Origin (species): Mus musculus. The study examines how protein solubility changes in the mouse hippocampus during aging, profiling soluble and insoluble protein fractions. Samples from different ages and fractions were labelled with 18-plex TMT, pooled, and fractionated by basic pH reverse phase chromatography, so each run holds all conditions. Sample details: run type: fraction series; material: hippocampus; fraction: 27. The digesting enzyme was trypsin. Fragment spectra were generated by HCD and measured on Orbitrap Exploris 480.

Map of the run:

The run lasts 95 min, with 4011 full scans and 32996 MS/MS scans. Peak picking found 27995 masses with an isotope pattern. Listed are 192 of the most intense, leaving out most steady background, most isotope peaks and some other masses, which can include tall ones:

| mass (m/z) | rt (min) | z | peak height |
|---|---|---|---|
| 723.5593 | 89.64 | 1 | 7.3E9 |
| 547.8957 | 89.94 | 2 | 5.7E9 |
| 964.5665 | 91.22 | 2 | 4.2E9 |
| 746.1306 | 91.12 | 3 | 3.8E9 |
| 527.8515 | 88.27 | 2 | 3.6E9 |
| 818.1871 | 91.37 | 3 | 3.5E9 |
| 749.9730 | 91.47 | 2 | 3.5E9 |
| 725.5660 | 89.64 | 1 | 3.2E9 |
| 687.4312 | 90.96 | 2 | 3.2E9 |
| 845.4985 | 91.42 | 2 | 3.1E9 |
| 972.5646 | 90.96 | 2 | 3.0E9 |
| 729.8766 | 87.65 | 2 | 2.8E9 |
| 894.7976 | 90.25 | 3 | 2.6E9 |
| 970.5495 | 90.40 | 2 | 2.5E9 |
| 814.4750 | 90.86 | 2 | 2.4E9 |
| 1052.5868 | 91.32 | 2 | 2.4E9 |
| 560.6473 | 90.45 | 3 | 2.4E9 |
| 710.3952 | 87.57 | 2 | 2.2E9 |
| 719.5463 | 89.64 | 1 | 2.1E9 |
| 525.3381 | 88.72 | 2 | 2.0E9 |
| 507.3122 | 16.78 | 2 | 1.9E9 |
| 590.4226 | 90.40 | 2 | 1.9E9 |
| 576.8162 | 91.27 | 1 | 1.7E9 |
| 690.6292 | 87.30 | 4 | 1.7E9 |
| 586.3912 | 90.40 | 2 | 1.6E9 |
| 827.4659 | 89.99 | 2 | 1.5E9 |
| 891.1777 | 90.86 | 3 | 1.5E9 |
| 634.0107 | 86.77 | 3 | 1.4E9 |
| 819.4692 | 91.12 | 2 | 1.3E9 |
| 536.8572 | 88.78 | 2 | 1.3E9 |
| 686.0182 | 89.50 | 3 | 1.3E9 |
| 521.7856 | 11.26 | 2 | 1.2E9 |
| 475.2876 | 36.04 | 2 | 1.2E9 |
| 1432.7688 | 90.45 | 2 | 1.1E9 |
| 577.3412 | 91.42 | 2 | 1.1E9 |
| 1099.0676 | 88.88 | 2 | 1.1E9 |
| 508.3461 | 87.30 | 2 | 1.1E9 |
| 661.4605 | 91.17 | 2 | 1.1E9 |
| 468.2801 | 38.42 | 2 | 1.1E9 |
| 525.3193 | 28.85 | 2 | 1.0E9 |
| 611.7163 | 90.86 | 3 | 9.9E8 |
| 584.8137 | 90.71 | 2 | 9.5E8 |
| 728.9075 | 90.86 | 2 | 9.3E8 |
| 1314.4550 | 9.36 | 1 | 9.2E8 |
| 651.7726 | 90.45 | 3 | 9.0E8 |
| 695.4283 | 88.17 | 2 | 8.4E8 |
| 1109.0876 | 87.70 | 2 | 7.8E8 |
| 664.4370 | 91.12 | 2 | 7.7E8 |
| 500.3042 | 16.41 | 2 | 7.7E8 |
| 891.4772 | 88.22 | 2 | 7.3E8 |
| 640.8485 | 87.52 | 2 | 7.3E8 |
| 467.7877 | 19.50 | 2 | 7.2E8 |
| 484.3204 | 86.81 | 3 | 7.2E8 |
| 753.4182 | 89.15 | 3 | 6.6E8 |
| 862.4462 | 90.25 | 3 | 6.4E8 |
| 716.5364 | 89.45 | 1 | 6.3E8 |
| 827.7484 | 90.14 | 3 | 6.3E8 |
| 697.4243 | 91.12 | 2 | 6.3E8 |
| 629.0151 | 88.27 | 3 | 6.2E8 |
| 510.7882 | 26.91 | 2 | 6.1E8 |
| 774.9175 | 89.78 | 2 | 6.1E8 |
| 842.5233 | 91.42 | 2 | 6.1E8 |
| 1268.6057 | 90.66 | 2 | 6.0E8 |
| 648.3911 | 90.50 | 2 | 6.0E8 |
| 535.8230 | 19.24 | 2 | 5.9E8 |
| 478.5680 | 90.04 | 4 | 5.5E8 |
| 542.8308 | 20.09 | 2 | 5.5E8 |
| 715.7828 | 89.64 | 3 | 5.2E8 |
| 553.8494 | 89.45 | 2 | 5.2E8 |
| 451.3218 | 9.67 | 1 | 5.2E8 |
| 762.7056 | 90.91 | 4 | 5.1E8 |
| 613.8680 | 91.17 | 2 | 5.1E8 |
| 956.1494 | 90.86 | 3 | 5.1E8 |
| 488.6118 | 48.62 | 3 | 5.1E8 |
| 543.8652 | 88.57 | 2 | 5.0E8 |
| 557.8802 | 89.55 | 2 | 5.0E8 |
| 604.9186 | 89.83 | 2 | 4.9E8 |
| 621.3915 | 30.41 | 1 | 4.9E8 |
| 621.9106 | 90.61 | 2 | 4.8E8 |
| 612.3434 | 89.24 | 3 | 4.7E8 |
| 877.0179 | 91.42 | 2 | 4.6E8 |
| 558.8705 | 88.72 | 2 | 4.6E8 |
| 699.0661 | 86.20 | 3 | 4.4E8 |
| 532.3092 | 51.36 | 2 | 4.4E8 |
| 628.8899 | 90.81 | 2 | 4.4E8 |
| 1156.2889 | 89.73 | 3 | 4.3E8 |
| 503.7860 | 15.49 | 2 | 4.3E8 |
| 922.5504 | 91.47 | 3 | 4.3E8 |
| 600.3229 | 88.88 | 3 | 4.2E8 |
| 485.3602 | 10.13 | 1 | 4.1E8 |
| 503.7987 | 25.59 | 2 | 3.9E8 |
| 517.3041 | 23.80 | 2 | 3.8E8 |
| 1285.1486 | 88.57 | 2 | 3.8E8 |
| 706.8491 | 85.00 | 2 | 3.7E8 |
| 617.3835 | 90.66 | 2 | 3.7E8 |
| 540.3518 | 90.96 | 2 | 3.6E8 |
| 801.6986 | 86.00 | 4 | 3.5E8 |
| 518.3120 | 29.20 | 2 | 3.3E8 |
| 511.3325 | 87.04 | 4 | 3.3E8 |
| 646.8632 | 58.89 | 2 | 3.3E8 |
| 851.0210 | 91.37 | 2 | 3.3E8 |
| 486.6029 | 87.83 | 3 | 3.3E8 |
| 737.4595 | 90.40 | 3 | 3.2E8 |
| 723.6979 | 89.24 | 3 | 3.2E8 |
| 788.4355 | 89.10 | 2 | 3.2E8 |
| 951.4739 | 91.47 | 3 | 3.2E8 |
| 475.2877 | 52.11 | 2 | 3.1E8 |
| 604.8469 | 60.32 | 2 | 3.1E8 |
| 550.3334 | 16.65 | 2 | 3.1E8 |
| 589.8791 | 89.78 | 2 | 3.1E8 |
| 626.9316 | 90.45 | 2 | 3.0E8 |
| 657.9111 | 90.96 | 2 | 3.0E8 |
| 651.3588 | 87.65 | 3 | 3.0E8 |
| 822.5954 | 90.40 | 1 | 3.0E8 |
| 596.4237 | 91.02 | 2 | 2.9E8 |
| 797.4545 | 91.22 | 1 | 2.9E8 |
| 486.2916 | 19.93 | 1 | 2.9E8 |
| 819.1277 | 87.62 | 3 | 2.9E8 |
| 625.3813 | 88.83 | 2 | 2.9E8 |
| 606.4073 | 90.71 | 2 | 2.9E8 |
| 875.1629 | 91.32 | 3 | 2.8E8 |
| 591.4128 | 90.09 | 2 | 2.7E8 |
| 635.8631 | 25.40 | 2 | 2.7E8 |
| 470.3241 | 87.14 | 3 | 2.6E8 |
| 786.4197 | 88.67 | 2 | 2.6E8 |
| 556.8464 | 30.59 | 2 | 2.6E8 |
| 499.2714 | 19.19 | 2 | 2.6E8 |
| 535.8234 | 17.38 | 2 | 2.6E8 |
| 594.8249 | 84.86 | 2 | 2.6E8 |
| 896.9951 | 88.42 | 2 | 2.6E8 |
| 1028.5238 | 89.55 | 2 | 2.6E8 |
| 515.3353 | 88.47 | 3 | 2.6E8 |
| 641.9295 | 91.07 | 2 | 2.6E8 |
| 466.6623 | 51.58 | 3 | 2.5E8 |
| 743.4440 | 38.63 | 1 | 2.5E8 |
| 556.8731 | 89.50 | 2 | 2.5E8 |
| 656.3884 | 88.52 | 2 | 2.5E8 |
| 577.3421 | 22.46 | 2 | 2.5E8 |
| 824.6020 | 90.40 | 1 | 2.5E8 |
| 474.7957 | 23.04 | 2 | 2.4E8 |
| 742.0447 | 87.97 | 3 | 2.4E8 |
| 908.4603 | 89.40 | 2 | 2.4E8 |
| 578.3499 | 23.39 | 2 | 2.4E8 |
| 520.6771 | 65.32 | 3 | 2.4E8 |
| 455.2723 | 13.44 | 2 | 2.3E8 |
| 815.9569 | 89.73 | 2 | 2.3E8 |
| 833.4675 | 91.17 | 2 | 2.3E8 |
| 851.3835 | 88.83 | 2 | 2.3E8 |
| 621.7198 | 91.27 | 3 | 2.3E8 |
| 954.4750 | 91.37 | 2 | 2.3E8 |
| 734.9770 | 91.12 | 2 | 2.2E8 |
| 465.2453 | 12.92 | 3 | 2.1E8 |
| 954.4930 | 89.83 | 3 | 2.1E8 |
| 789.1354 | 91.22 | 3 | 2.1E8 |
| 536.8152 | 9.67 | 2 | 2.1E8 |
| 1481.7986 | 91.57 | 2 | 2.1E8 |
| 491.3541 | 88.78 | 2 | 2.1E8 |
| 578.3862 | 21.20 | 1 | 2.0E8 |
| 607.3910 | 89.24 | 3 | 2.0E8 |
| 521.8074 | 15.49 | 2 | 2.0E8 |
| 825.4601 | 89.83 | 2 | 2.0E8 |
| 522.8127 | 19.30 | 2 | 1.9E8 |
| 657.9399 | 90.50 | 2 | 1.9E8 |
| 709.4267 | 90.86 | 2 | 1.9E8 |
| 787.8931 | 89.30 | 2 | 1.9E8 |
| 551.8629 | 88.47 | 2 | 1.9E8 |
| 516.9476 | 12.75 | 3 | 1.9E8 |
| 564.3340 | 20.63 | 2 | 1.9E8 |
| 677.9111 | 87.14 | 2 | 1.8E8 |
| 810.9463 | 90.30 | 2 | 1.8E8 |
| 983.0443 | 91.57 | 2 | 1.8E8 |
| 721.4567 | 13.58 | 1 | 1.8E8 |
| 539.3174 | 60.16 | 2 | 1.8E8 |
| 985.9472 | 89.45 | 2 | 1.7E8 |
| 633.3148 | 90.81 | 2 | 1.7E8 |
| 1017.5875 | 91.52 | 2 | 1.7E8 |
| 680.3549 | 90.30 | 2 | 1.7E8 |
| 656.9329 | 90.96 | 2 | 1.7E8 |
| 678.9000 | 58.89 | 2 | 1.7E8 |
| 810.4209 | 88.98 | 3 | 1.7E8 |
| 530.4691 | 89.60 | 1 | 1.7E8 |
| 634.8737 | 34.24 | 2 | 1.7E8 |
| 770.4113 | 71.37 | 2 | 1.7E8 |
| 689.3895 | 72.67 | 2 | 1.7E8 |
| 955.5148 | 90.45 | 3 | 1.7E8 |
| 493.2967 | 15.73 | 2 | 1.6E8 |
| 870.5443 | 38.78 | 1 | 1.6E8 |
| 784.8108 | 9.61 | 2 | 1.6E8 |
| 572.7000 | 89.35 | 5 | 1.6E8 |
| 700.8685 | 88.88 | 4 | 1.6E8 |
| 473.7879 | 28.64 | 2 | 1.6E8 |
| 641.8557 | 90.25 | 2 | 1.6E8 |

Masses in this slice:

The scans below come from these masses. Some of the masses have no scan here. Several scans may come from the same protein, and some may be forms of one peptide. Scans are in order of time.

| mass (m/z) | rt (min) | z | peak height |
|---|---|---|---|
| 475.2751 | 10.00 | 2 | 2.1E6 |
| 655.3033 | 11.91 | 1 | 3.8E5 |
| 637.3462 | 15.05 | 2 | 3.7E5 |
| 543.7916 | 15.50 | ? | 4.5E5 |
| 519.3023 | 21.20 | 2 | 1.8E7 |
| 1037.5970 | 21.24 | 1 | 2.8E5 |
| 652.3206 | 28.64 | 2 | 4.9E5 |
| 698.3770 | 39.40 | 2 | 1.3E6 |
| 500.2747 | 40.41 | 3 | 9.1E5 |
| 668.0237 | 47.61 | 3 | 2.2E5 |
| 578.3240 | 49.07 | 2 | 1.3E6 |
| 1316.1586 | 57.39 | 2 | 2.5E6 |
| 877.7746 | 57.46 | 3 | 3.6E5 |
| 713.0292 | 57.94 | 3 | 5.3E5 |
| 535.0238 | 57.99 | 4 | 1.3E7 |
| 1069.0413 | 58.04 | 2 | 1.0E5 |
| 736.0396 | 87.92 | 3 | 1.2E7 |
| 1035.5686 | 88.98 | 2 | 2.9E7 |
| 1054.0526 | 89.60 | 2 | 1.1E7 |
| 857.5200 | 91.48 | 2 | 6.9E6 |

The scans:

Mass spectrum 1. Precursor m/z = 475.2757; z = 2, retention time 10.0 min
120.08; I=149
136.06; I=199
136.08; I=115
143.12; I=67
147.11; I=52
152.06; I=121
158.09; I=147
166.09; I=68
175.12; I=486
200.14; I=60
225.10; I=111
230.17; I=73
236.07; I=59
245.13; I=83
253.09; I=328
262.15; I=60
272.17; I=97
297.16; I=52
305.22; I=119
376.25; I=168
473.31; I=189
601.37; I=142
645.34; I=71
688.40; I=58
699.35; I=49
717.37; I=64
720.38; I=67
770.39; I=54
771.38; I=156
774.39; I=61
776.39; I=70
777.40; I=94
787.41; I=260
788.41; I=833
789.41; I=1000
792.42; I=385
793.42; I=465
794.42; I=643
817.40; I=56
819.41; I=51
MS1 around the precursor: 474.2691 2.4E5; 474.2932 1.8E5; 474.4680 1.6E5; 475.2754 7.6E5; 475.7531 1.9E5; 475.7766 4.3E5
What each peak is:
m/z 158.09: y1-NH3
m/z 175.12: y1
m/z 245.13: y2-NH3
m/z 262.15: y2
m/z 305.22: whole tag
m/z 376.25: b1
m/z 473.31: b2
m/z 601.37: b4
m/z 688.40: b5
Rank 1: [TMTpro]-APGASSR
Chance of being right: 99%
Other candidates: n/a
From: Solute carrier family 25 (mitochondrial thiamine pyrophosphate carrier), member 19 (Slc25a19, A2A9V5)

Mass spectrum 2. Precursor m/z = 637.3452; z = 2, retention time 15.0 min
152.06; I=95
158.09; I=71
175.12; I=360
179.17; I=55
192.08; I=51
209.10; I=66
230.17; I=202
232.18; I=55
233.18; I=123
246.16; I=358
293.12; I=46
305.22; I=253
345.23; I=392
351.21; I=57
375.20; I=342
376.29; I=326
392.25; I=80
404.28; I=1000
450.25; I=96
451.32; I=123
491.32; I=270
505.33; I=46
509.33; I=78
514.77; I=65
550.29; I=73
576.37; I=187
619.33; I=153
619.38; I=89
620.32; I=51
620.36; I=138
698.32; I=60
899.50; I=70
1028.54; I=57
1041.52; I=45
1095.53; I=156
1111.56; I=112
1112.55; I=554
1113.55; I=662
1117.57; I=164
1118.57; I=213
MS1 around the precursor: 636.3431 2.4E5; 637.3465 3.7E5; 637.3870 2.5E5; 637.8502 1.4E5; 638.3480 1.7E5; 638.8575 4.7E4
What each peak is:
m/z 158.09: y1-NH3
m/z 175.12: y1
m/z 246.16: y2
m/z 305.22: whole tag
m/z 375.20: y3
m/z 392.25: b1
m/z 450.25: b6 2+
m/z 505.33: b2
m/z 514.77: b7 2+
m/z 550.29: b8 2+
m/z 576.37: b3
m/z 698.32: y6
m/z 899.50: b6
m/z 1028.54: b7
Rank 1: [TMTpro]-SLAHADEAR
Chance of being right: 90%
Other candidates: n/a
From: Unconventional myosin-XVIIIa (Myo18a, Q9JMH9)

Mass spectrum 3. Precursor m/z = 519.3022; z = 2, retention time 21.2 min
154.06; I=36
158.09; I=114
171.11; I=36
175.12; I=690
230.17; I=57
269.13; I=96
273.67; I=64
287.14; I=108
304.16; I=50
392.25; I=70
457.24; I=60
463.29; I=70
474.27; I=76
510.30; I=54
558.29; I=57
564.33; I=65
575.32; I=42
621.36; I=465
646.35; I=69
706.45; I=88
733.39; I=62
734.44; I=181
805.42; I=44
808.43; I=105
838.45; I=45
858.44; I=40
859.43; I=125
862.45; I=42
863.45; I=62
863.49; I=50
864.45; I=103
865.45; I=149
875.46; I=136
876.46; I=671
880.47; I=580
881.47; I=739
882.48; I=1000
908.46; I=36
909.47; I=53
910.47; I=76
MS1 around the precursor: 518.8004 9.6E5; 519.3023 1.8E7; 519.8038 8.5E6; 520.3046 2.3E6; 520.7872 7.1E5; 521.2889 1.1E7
What each peak is:
m/z 158.09: y1-NH3
m/z 175.12: y1
m/z 287.14: y2-NH3
m/z 304.16: y2
m/z 392.25: b1
m/z 457.24: y4-NH3
m/z 463.29: b2
m/z 474.27: y4
m/z 510.30: prec-H2O 2+
m/z 558.29: y5-NH3
m/z 564.33: b3
m/z 575.32: y5
m/z 621.36: b4
m/z 646.35: y6
m/z 706.45: a5
m/z 734.44: b5
m/z 863.49: b6
Rank 1: [TMTpro]-SATGLER
Chance of being right: 99%
Other candidates: n/a
From: Inositol polyphosphate-4-phosphatase type I A (Inpp4a, Q9EPW0)

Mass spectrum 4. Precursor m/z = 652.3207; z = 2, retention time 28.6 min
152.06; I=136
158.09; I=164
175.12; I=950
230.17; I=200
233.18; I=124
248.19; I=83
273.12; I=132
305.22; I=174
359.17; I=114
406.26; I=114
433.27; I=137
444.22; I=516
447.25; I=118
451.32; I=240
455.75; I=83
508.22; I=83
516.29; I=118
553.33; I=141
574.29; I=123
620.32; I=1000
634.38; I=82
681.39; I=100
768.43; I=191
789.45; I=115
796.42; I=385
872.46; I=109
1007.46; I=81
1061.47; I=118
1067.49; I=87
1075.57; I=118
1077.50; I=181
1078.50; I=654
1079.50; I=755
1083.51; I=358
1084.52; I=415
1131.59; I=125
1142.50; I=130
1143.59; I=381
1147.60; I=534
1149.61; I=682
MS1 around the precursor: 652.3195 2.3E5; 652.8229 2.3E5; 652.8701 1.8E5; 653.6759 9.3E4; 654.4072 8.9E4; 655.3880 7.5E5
What each peak is:
m/z 158.09: y1-NH3
m/z 175.12: y1
m/z 273.12: y2-NH3
m/z 305.22: whole tag
m/z 406.26: b1
m/z 444.22: y4-CH4SO
m/z 508.22: y4
m/z 553.33: b2
m/z 620.32: prec-CH4SO 2+
m/z 681.39: b3
m/z 768.43: a4
m/z 796.42: b4
Rank 1: [TMTpro]-TFQDM[Oxidation]ADR
Chance of being right: 99%
Other candidates: n/a
From: Exocyst complex component 4 (Exoc4, O35382)

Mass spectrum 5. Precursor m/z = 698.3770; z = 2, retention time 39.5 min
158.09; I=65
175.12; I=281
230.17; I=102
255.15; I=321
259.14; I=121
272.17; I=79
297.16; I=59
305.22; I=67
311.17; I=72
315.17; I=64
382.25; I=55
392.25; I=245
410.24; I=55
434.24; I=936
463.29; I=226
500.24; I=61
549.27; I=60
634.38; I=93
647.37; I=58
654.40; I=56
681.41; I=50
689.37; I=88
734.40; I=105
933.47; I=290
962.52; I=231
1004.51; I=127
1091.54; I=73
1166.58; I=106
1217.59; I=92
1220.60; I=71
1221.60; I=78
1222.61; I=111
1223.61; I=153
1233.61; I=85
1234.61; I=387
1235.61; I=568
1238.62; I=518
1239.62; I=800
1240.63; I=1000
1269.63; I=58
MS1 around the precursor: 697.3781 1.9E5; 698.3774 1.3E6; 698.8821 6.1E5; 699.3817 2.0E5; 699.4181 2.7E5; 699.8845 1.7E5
What each peak is:
m/z 158.09: y1-NH3
m/z 175.12: y1
m/z 259.14: y2-NH3
m/z 305.22: whole tag
m/z 392.25: b1
m/z 434.24: y4
m/z 463.29: b2
m/z 500.24: internal-PSSLD
m/z 549.27: y5
m/z 647.37: b4
m/z 689.37: prec-H2O 2+
m/z 734.40: b5
m/z 933.47: y9
m/z 962.52: b7
m/z 1004.51: y10
Rank 1: [TMTpro]-SAPSSLDSATR
Chance of being right: 99%
Other candidates: n/a
From: Serine/threonine-protein phosphatase 6 regulatory subunit 1 (Ppp6r1, Q7TSI3)

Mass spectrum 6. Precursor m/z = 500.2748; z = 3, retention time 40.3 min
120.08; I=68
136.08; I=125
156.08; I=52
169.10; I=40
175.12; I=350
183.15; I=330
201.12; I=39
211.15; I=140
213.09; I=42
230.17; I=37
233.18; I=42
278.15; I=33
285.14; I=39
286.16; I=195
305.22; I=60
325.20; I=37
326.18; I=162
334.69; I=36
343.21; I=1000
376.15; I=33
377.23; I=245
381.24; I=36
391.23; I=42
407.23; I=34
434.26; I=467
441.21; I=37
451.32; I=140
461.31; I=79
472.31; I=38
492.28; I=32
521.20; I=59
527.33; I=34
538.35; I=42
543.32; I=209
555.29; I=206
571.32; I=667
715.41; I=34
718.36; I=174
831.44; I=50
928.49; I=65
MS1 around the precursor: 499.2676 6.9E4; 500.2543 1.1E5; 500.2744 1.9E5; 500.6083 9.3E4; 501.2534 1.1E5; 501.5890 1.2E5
What each peak is:
m/z 136.08: immonium Y
m/z 169.10: internal-PA
m/z 175.12: y1
m/z 183.15: internal-PI-CO
m/z 211.15: internal-PI
m/z 213.09: internal-PD
m/z 278.15: y5 2+
m/z 286.16: b2 2+
m/z 305.22: whole tag
m/z 325.20: y3-H2O
m/z 326.18: y3-NH3
m/z 334.69: b3 2+
m/z 343.21: y3
m/z 376.15: internal-YPD
m/z 391.23: b4 2+
m/z 434.26: b1
m/z 441.21: y4-NH3
m/z 543.32: a2
m/z 555.29: y5
m/z 571.32: b2
m/z 718.36: y6
m/z 831.44: y7
m/z 928.49: y8
Rank 1: [TMTpro]-EHPIYPDPAR
Chance of being right: 99%
Other candidates: n/a
From: Activating molecule in BECN1-regulated autophagy protein 1 (Ambra1, A2AH22)

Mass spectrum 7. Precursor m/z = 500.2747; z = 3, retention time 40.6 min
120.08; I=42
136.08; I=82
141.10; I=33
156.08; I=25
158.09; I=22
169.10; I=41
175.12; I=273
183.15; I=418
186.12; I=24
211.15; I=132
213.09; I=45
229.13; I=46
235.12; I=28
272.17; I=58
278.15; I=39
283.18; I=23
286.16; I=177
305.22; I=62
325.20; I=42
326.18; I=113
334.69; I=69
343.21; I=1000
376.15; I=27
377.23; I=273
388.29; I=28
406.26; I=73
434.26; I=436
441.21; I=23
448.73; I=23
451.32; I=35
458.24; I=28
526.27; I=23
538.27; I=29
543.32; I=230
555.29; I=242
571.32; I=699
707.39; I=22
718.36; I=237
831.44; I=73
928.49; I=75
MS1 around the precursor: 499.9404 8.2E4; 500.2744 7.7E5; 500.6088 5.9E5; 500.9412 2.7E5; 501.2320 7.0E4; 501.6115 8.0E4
Same precursor as scan 6 and at about the same time. Recurring here: scan 6's b3 2+, y1, y3, y5, y5 2+, y6, y7 and y8.
What each peak is:
m/z 136.08: immonium Y
m/z 141.10: internal-PA-CO
m/z 158.09: y1-NH3
m/z 169.10: internal-PA
m/z 175.12: y1
m/z 183.15: internal-PI-CO
m/z 211.15: internal-PI
m/z 213.09: internal-PD
m/z 229.13: y2-NH3
m/z 235.12: internal-HP
m/z 278.15: y5 2+
m/z 286.16: b2 2+
m/z 305.22: whole tag
m/z 325.20: y3-H2O
m/z 326.18: y3-NH3
m/z 334.69: b3 2+
m/z 343.21: y3
m/z 376.15: internal-YPD
m/z 406.26: a1
m/z 434.26: b1
m/z 441.21: y4-NH3
m/z 458.24: y4
m/z 538.27: y5-NH3
m/z 543.32: a2
m/z 555.29: y5
m/z 571.32: b2
m/z 718.36: y6
m/z 831.44: y7
m/z 928.49: y8
Rank 1: [TMTpro]-EHPIYPDPAR
Chance of being right: 99%
Other candidates: n/a
From: Activating molecule in BECN1-regulated autophagy protein 1 (Ambra1, A2AH22)

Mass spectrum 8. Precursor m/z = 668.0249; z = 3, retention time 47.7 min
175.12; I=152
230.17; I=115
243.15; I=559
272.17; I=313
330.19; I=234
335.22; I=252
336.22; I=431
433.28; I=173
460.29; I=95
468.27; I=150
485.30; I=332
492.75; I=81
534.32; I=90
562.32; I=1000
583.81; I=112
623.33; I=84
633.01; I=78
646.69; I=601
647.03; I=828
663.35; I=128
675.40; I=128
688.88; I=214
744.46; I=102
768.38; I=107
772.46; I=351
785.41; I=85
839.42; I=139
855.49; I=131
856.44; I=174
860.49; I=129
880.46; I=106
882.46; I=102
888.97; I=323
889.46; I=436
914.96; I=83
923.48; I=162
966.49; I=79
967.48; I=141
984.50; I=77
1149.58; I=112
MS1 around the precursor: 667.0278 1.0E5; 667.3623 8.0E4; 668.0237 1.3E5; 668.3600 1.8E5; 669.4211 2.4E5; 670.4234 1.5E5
What each peak is:
m/z 175.12: y1
m/z 243.15: y4 2+
m/z 272.17: y2
m/z 433.28: b1
m/z 468.27: y4-NH3
m/z 485.30: y4
m/z 492.75: y9 2+
m/z 534.32: a2
m/z 562.32: b2
m/z 646.69: prec-CH4SO 3+
m/z 647.03: prec-CH4SO 3+ isotope
m/z 663.35: y12-H2O 2+
m/z 744.46: a4
m/z 768.38: y7-NH3
m/z 772.46: b4
m/z 785.41: y7
m/z 839.42: y8-NH3
m/z 855.49: b5-CH4SO
m/z 856.44: y8
m/z 966.49: y9-H2O
m/z 967.48: y9-NH3
m/z 984.50: y9
Rank 1: [TMTpro]-QEPLM[Oxidation]VQANADGRPR
Chance of being right: 99%
Other candidates: n/a
From: Tubby protein (Tub, P50586)

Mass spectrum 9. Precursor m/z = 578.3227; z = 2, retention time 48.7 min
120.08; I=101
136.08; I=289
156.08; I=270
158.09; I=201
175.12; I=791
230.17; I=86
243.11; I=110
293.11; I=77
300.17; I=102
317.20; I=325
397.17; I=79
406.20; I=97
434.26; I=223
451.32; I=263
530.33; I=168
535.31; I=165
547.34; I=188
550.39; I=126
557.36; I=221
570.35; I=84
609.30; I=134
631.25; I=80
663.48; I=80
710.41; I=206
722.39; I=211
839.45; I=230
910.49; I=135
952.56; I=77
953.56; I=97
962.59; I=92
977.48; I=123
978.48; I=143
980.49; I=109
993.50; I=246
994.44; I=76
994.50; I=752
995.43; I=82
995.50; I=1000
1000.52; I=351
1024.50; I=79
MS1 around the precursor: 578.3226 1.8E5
What each peak is:
m/z 136.08: immonium Y
m/z 158.09: y1-NH3
m/z 175.12: y1
m/z 300.17: y3-NH3
m/z 317.20: y3
m/z 406.20: internal-LYE
m/z 434.26: b1
m/z 547.34: b2
m/z 609.30: y5
m/z 710.41: b3
m/z 722.39: y6
m/z 839.45: b4
m/z 910.49: b5
Rank 1: [TMTpro]-ELYEAAR
Chance of being right: 99%
Other candidates: n/a
From: Calmodulin-binding transcription activator 1 (Camta1, A2A891) (or a close relative)

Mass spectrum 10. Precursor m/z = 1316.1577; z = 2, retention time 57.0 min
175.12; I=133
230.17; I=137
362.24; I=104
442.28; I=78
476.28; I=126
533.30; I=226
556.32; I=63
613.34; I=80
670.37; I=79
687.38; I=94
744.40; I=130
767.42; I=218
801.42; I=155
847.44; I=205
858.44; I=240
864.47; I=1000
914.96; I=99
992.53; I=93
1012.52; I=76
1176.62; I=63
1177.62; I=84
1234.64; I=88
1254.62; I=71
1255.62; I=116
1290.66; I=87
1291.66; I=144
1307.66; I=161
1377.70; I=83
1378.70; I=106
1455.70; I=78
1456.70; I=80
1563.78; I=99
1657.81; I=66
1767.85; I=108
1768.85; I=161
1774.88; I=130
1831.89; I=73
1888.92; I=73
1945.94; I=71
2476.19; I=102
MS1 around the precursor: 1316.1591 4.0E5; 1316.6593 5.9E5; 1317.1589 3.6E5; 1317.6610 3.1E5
What each peak is:
m/z 175.12: y1
m/z 362.24: b1
m/z 442.28: y4
m/z 476.28: b3
m/z 533.30: b4
m/z 556.32: y6
m/z 613.34: y7
m/z 670.37: y8
m/z 687.38: b6
m/z 744.40: b7
m/z 767.42: y9
m/z 801.42: b8
m/z 847.44: y10-NH3
m/z 858.44: b9
m/z 864.47: y10
m/z 992.53: y11
m/z 1012.52: b11
m/z 1176.62: y13
m/z 1177.62: y13 isotope
m/z 1254.62: b15
m/z 1290.66: y15
m/z 1307.66: prec-NH3 2+
m/z 1377.70: y16
m/z 1378.70: y16 isotope
m/z 1455.70: b18
m/z 1456.70: b18 isotope
m/z 1767.85: b21
m/z 1768.85: b21 isotope
Rank 1: [TMTpro]-GGGGPGGGGPGGGGASGGPSQPPGGGGPGIR
Chance of being right: 99%
Other candidates: n/a
From: Far upstream element-binding protein 2 (Khsrp, Q3U0V1)

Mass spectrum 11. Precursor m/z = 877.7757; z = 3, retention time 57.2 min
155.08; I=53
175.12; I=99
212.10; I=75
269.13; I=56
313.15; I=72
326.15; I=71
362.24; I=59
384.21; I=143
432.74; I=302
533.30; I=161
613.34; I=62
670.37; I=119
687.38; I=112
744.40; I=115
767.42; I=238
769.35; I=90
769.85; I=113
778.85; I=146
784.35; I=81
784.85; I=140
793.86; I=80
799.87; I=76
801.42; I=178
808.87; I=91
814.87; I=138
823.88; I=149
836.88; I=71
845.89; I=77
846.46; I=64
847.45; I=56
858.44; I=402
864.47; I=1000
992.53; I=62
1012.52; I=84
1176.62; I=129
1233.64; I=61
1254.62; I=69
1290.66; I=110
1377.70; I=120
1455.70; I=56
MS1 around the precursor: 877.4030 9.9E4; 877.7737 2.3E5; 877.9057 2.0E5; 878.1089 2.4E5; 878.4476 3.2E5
The same neutral mass as scan 10, in a different charge state and at about the same time. Recurring here: that scan's y7, y8, y9, y10, y11, y13, y15 and y16.
What each peak is:
m/z 155.08: internal-GP
m/z 175.12: y1
m/z 212.10: internal-GGP
m/z 269.13: internal-GGGP
m/z 313.15: internal-PSQ
m/z 326.15: internal-PGGGG
m/z 362.24: b1
m/z 384.21: y9 2+
m/z 432.74: y10 2+
m/z 533.30: b4
m/z 613.34: y7
m/z 670.37: y8
m/z 687.38: b6
m/z 744.40: b7
m/z 767.42: y9
m/z 801.42: b8
m/z 847.45: y10-NH3
m/z 858.44: b9
m/z 864.47: y10
m/z 992.53: y11
m/z 1012.52: b11
m/z 1176.62: y13
m/z 1233.64: y14
m/z 1254.62: b15
m/z 1290.66: y15
m/z 1377.70: y16
m/z 1455.70: b18
Rank 1: [TMTpro]-GGGGPGGGGPGGGGASGGPSQPPGGGGPGIR
Chance of being right: 99%
Other candidates: n/a
From: Far upstream element-binding protein 2 (Khsrp, Q3U0V1)

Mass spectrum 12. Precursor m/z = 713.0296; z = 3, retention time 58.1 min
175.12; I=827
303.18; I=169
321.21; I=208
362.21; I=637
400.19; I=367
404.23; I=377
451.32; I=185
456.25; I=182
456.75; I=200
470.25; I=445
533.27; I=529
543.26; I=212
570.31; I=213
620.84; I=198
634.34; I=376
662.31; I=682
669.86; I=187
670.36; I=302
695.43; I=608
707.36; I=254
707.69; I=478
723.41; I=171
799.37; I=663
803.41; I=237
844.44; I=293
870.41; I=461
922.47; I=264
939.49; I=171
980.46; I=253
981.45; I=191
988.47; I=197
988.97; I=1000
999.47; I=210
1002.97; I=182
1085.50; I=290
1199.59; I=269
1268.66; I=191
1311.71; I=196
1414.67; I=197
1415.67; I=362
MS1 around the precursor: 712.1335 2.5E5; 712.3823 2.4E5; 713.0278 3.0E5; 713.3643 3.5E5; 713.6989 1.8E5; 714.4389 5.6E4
What each peak is:
m/z 175.12: y1
m/z 303.18: y2
m/z 362.21: b3 2+
m/z 400.19: y6 2+
m/z 404.23: y3
m/z 470.25: b5 2+
m/z 533.27: y4
m/z 543.26: y9 2+
m/z 570.31: b7 2+
m/z 634.34: b8 2+
m/z 662.31: y5
m/z 669.86: b9 2+
m/z 670.36: b9 2+ isotope
m/z 695.43: a3
m/z 707.36: prec-NH3 3+
m/z 707.69: prec-NH3 3+ isotope
m/z 723.41: b3
m/z 799.37: y6
m/z 870.41: y7
m/z 922.47: b5-NH3
m/z 939.49: b5
m/z 980.46: y8-H2O
m/z 981.45: y8-NH3
m/z 1085.50: y9
m/z 1414.67: y12
Rank 1: [TMTpro]-RFDSELSQAHEETQR
Chance of being right: 99%
Other candidates: n/a
From: Unconventional myosin-XVIIIa (Myo18a, Q9JMH9)

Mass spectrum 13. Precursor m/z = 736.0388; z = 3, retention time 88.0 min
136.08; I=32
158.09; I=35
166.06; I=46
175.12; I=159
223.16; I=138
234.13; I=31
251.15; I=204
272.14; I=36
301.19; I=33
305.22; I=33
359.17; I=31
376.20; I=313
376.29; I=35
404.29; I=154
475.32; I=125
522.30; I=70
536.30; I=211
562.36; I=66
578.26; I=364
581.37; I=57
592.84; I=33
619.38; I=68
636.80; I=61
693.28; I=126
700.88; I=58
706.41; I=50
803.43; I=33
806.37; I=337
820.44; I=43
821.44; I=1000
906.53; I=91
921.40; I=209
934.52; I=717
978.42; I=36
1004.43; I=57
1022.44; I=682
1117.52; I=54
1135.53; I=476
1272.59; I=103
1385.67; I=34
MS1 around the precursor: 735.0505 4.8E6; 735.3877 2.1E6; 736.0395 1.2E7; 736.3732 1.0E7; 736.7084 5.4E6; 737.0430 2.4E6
What each peak is:
m/z 158.09: y1-NH3
m/z 175.12: y1
m/z 223.16: internal-LH-CO
m/z 251.15: internal-LH
m/z 272.14: y2-NH3
m/z 305.22: whole tag
m/z 359.17: y3-NH3
m/z 376.20: y3
m/z 376.29: a1
m/z 404.29: b1
m/z 475.32: b2
m/z 536.30: b8 2+
m/z 562.36: b3
m/z 578.26: y5
m/z 592.84: b9 2+
m/z 619.38: b4
m/z 636.80: y11 2+
m/z 693.28: y6
m/z 700.88: b11 2+
m/z 706.41: b5
m/z 803.43: b6-H2O
m/z 806.37: y7
m/z 821.44: b6
m/z 906.53: a7
m/z 921.40: y8
m/z 934.52: b7
m/z 1004.43: y9-H2O
m/z 1022.44: y9
m/z 1117.52: y10-H2O
m/z 1135.53: y10
m/z 1272.59: y11
m/z 1385.67: y12
Rank 1: [TMTpro]-VASGSDLHLTDIDSDSNR
Chance of being right: 99%
Other candidates: n/a
From: Unconventional myosin-XVIIIa (Myo18a, Q9JMH9)

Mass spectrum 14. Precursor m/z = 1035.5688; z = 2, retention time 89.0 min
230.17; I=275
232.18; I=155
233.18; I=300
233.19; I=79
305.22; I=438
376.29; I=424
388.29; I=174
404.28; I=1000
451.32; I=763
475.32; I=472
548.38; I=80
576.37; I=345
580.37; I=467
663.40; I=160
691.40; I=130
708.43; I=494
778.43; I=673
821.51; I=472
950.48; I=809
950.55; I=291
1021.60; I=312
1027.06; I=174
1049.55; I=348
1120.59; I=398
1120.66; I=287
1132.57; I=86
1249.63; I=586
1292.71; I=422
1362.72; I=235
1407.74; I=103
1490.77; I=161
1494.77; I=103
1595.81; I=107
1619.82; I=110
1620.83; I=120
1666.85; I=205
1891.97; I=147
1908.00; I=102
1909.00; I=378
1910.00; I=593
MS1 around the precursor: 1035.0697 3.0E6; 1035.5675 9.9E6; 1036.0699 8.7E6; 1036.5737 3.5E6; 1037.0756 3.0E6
What each peak is:
m/z 305.22: whole tag
m/z 376.29: a1
m/z 404.28: b1
m/z 451.32: y1
m/z 475.32: b2
m/z 548.38: a3
m/z 576.37: b3
m/z 580.37: y2
m/z 663.40: b4
m/z 691.40: y3-NH3
m/z 708.43: y3
m/z 778.43: b5
m/z 821.51: y4
m/z 950.48: b7
m/z 950.55: y5
m/z 1021.60: y6
m/z 1027.06: prec-NH3 2+
m/z 1049.55: b8
m/z 1120.59: b9
m/z 1120.66: y7
m/z 1249.63: b10
m/z 1292.71: y9
m/z 1362.72: b11
m/z 1407.74: y10
m/z 1490.77: b12
m/z 1494.77: y11
m/z 1595.81: y12
m/z 1619.82: b13
m/z 1620.83: b13 isotope
m/z 1666.85: y13
Rank 1: [TMTpro]-VATSDGDVAELQEK[TMTpro]
Chance of being right: 99%
Other candidates: n/a
From: Myosin phosphatase Rho-interacting protein (Mprip, Q5SWZ5)

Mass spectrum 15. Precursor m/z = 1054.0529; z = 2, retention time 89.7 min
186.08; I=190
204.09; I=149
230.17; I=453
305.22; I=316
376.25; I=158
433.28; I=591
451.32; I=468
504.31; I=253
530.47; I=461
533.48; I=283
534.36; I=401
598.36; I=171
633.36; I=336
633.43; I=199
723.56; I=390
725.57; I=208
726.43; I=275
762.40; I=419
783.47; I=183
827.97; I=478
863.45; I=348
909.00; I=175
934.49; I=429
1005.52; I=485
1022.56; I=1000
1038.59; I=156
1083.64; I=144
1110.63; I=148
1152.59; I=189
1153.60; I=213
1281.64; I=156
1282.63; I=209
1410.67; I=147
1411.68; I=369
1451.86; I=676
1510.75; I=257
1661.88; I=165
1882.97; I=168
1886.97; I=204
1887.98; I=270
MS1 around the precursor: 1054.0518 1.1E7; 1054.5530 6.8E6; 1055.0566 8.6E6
What each peak is:
m/z 305.22: whole tag
m/z 433.28: b1
m/z 451.32: y1
m/z 504.31: b2
m/z 534.36: y2-CH4SO
m/z 598.36: y2
m/z 633.36: b3
m/z 633.43: y3-CH4SO
m/z 762.40: b4
m/z 863.45: b5
m/z 934.49: b6
m/z 1005.52: b7
m/z 1038.59: y6-CH4SO
m/z 1152.59: b8
m/z 1153.60: b8 isotope
m/z 1281.64: b9
m/z 1282.63: b9 isotope
m/z 1410.67: b10
Rank 1: [TMTpro]-QAEETAAFEEVM[Oxidation]K[TMTpro]
Chance of being right: 99%
Other candidates: n/a
From: CREB-regulated transcription coactivator 1 (Crtc1, Q68ED7)

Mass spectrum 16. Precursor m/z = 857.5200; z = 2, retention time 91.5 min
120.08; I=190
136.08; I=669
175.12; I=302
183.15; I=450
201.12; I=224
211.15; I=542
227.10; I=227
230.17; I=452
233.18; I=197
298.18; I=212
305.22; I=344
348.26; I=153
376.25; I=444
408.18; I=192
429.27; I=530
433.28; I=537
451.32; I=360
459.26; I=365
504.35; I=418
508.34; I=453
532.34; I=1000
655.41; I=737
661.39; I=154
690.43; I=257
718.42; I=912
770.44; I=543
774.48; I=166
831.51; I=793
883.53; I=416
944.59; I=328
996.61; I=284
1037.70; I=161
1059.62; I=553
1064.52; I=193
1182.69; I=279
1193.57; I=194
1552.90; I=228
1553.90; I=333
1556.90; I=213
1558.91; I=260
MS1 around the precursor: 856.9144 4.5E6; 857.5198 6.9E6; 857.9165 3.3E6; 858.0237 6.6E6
What each peak is:
m/z 120.08: immonium F
m/z 305.22: whole tag
m/z 348.26: a1
m/z 376.25: b1
m/z 433.28: b2
m/z 451.32: y1
m/z 504.35: a3
m/z 508.34: y2
m/z 532.34: b3
m/z 655.41: y3
m/z 661.39: y9-NH3 2+
m/z 690.43: a4
m/z 718.42: b4
m/z 770.44: y4
m/z 831.51: b5
m/z 883.53: y5
m/z 944.59: b6
m/z 996.61: y6
m/z 1059.62: b7
m/z 1182.69: y7
Rank 1: [TMTpro]-AGVWLIDFGK[TMTpro]
Chance of being right: 99%
Other candidates: n/a
From: Inositol-trisphosphate 3-kinase A (Itpka, Q8R071)

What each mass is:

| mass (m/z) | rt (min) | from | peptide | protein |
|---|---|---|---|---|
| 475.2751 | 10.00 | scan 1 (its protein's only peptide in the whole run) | [TMTpro]-APGASSR | Slc25a19 (rests on one peptide) |
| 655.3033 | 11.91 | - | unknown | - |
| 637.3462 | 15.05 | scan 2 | [TMTpro]-SLAHADEAR | Myo18a |
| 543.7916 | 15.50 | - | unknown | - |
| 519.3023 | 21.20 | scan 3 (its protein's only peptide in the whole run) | [TMTpro]-SATGLER | Inpp4a (rests on one peptide) |
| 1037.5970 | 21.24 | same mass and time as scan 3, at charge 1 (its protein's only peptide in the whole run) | [TMTpro]-SATGLER | Inpp4a (rests on one peptide) |
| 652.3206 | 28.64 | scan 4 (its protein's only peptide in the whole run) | [TMTpro]-TFQDM[Oxidation]ADR | Exoc4 (rests on one peptide) |
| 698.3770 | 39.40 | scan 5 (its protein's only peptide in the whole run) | [TMTpro]-SAPSSLDSATR | Ppp6r1 (rests on one peptide) |
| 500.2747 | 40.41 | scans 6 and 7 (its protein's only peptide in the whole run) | [TMTpro]-EHPIYPDPAR | Ambra1 (rests on one peptide) |
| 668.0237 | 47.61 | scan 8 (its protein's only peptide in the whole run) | [TMTpro]-QEPLM[Oxidation]VQANADGRPR | Tub (rests on one peptide) |
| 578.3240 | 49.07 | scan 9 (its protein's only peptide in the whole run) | [TMTpro]-ELYEAAR | Camta1 (or a close relative) (rests on one peptide) |
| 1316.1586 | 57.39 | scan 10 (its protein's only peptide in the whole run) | [TMTpro]-GGGGPGGGGPGGGGASGGPSQPPGGGGPGIR | Khsrp (rests on one peptide) |
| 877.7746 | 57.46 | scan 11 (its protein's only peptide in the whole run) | [TMTpro]-GGGGPGGGGPGGGGASGGPSQPPGGGGPGIR | Khsrp (rests on one peptide) |
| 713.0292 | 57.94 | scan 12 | [TMTpro]-RFDSELSQAHEETQR | Myo18a |
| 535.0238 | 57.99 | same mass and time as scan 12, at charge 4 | [TMTpro]-RFDSELSQAHEETQR | Myo18a |
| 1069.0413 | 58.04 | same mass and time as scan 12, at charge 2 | [TMTpro]-RFDSELSQAHEETQR | Myo18a |
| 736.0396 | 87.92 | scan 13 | [TMTpro]-VASGSDLHLTDIDSDSNR | Myo18a |
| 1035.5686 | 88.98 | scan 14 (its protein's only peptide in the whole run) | [TMTpro]-VATSDGDVAELQEK[TMTpro] | Mprip (rests on one peptide) |
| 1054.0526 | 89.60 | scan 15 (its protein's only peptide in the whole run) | [TMTpro]-QAEETAAFEEVM[Oxidation]K[TMTpro] | Crtc1 (rests on one peptide) |
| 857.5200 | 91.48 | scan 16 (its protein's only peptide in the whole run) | [TMTpro]-AGVWLIDFGK[TMTpro] | Itpka (rests on one peptide) |

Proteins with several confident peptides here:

- Scans 2, 12 and 13: 3 peptides of Unconventional myosin-XVIIIa (Myo18a, Q9JMH9). These scans cover residues 70-87, 865-873 and 1458-1472 of its 2050 residues.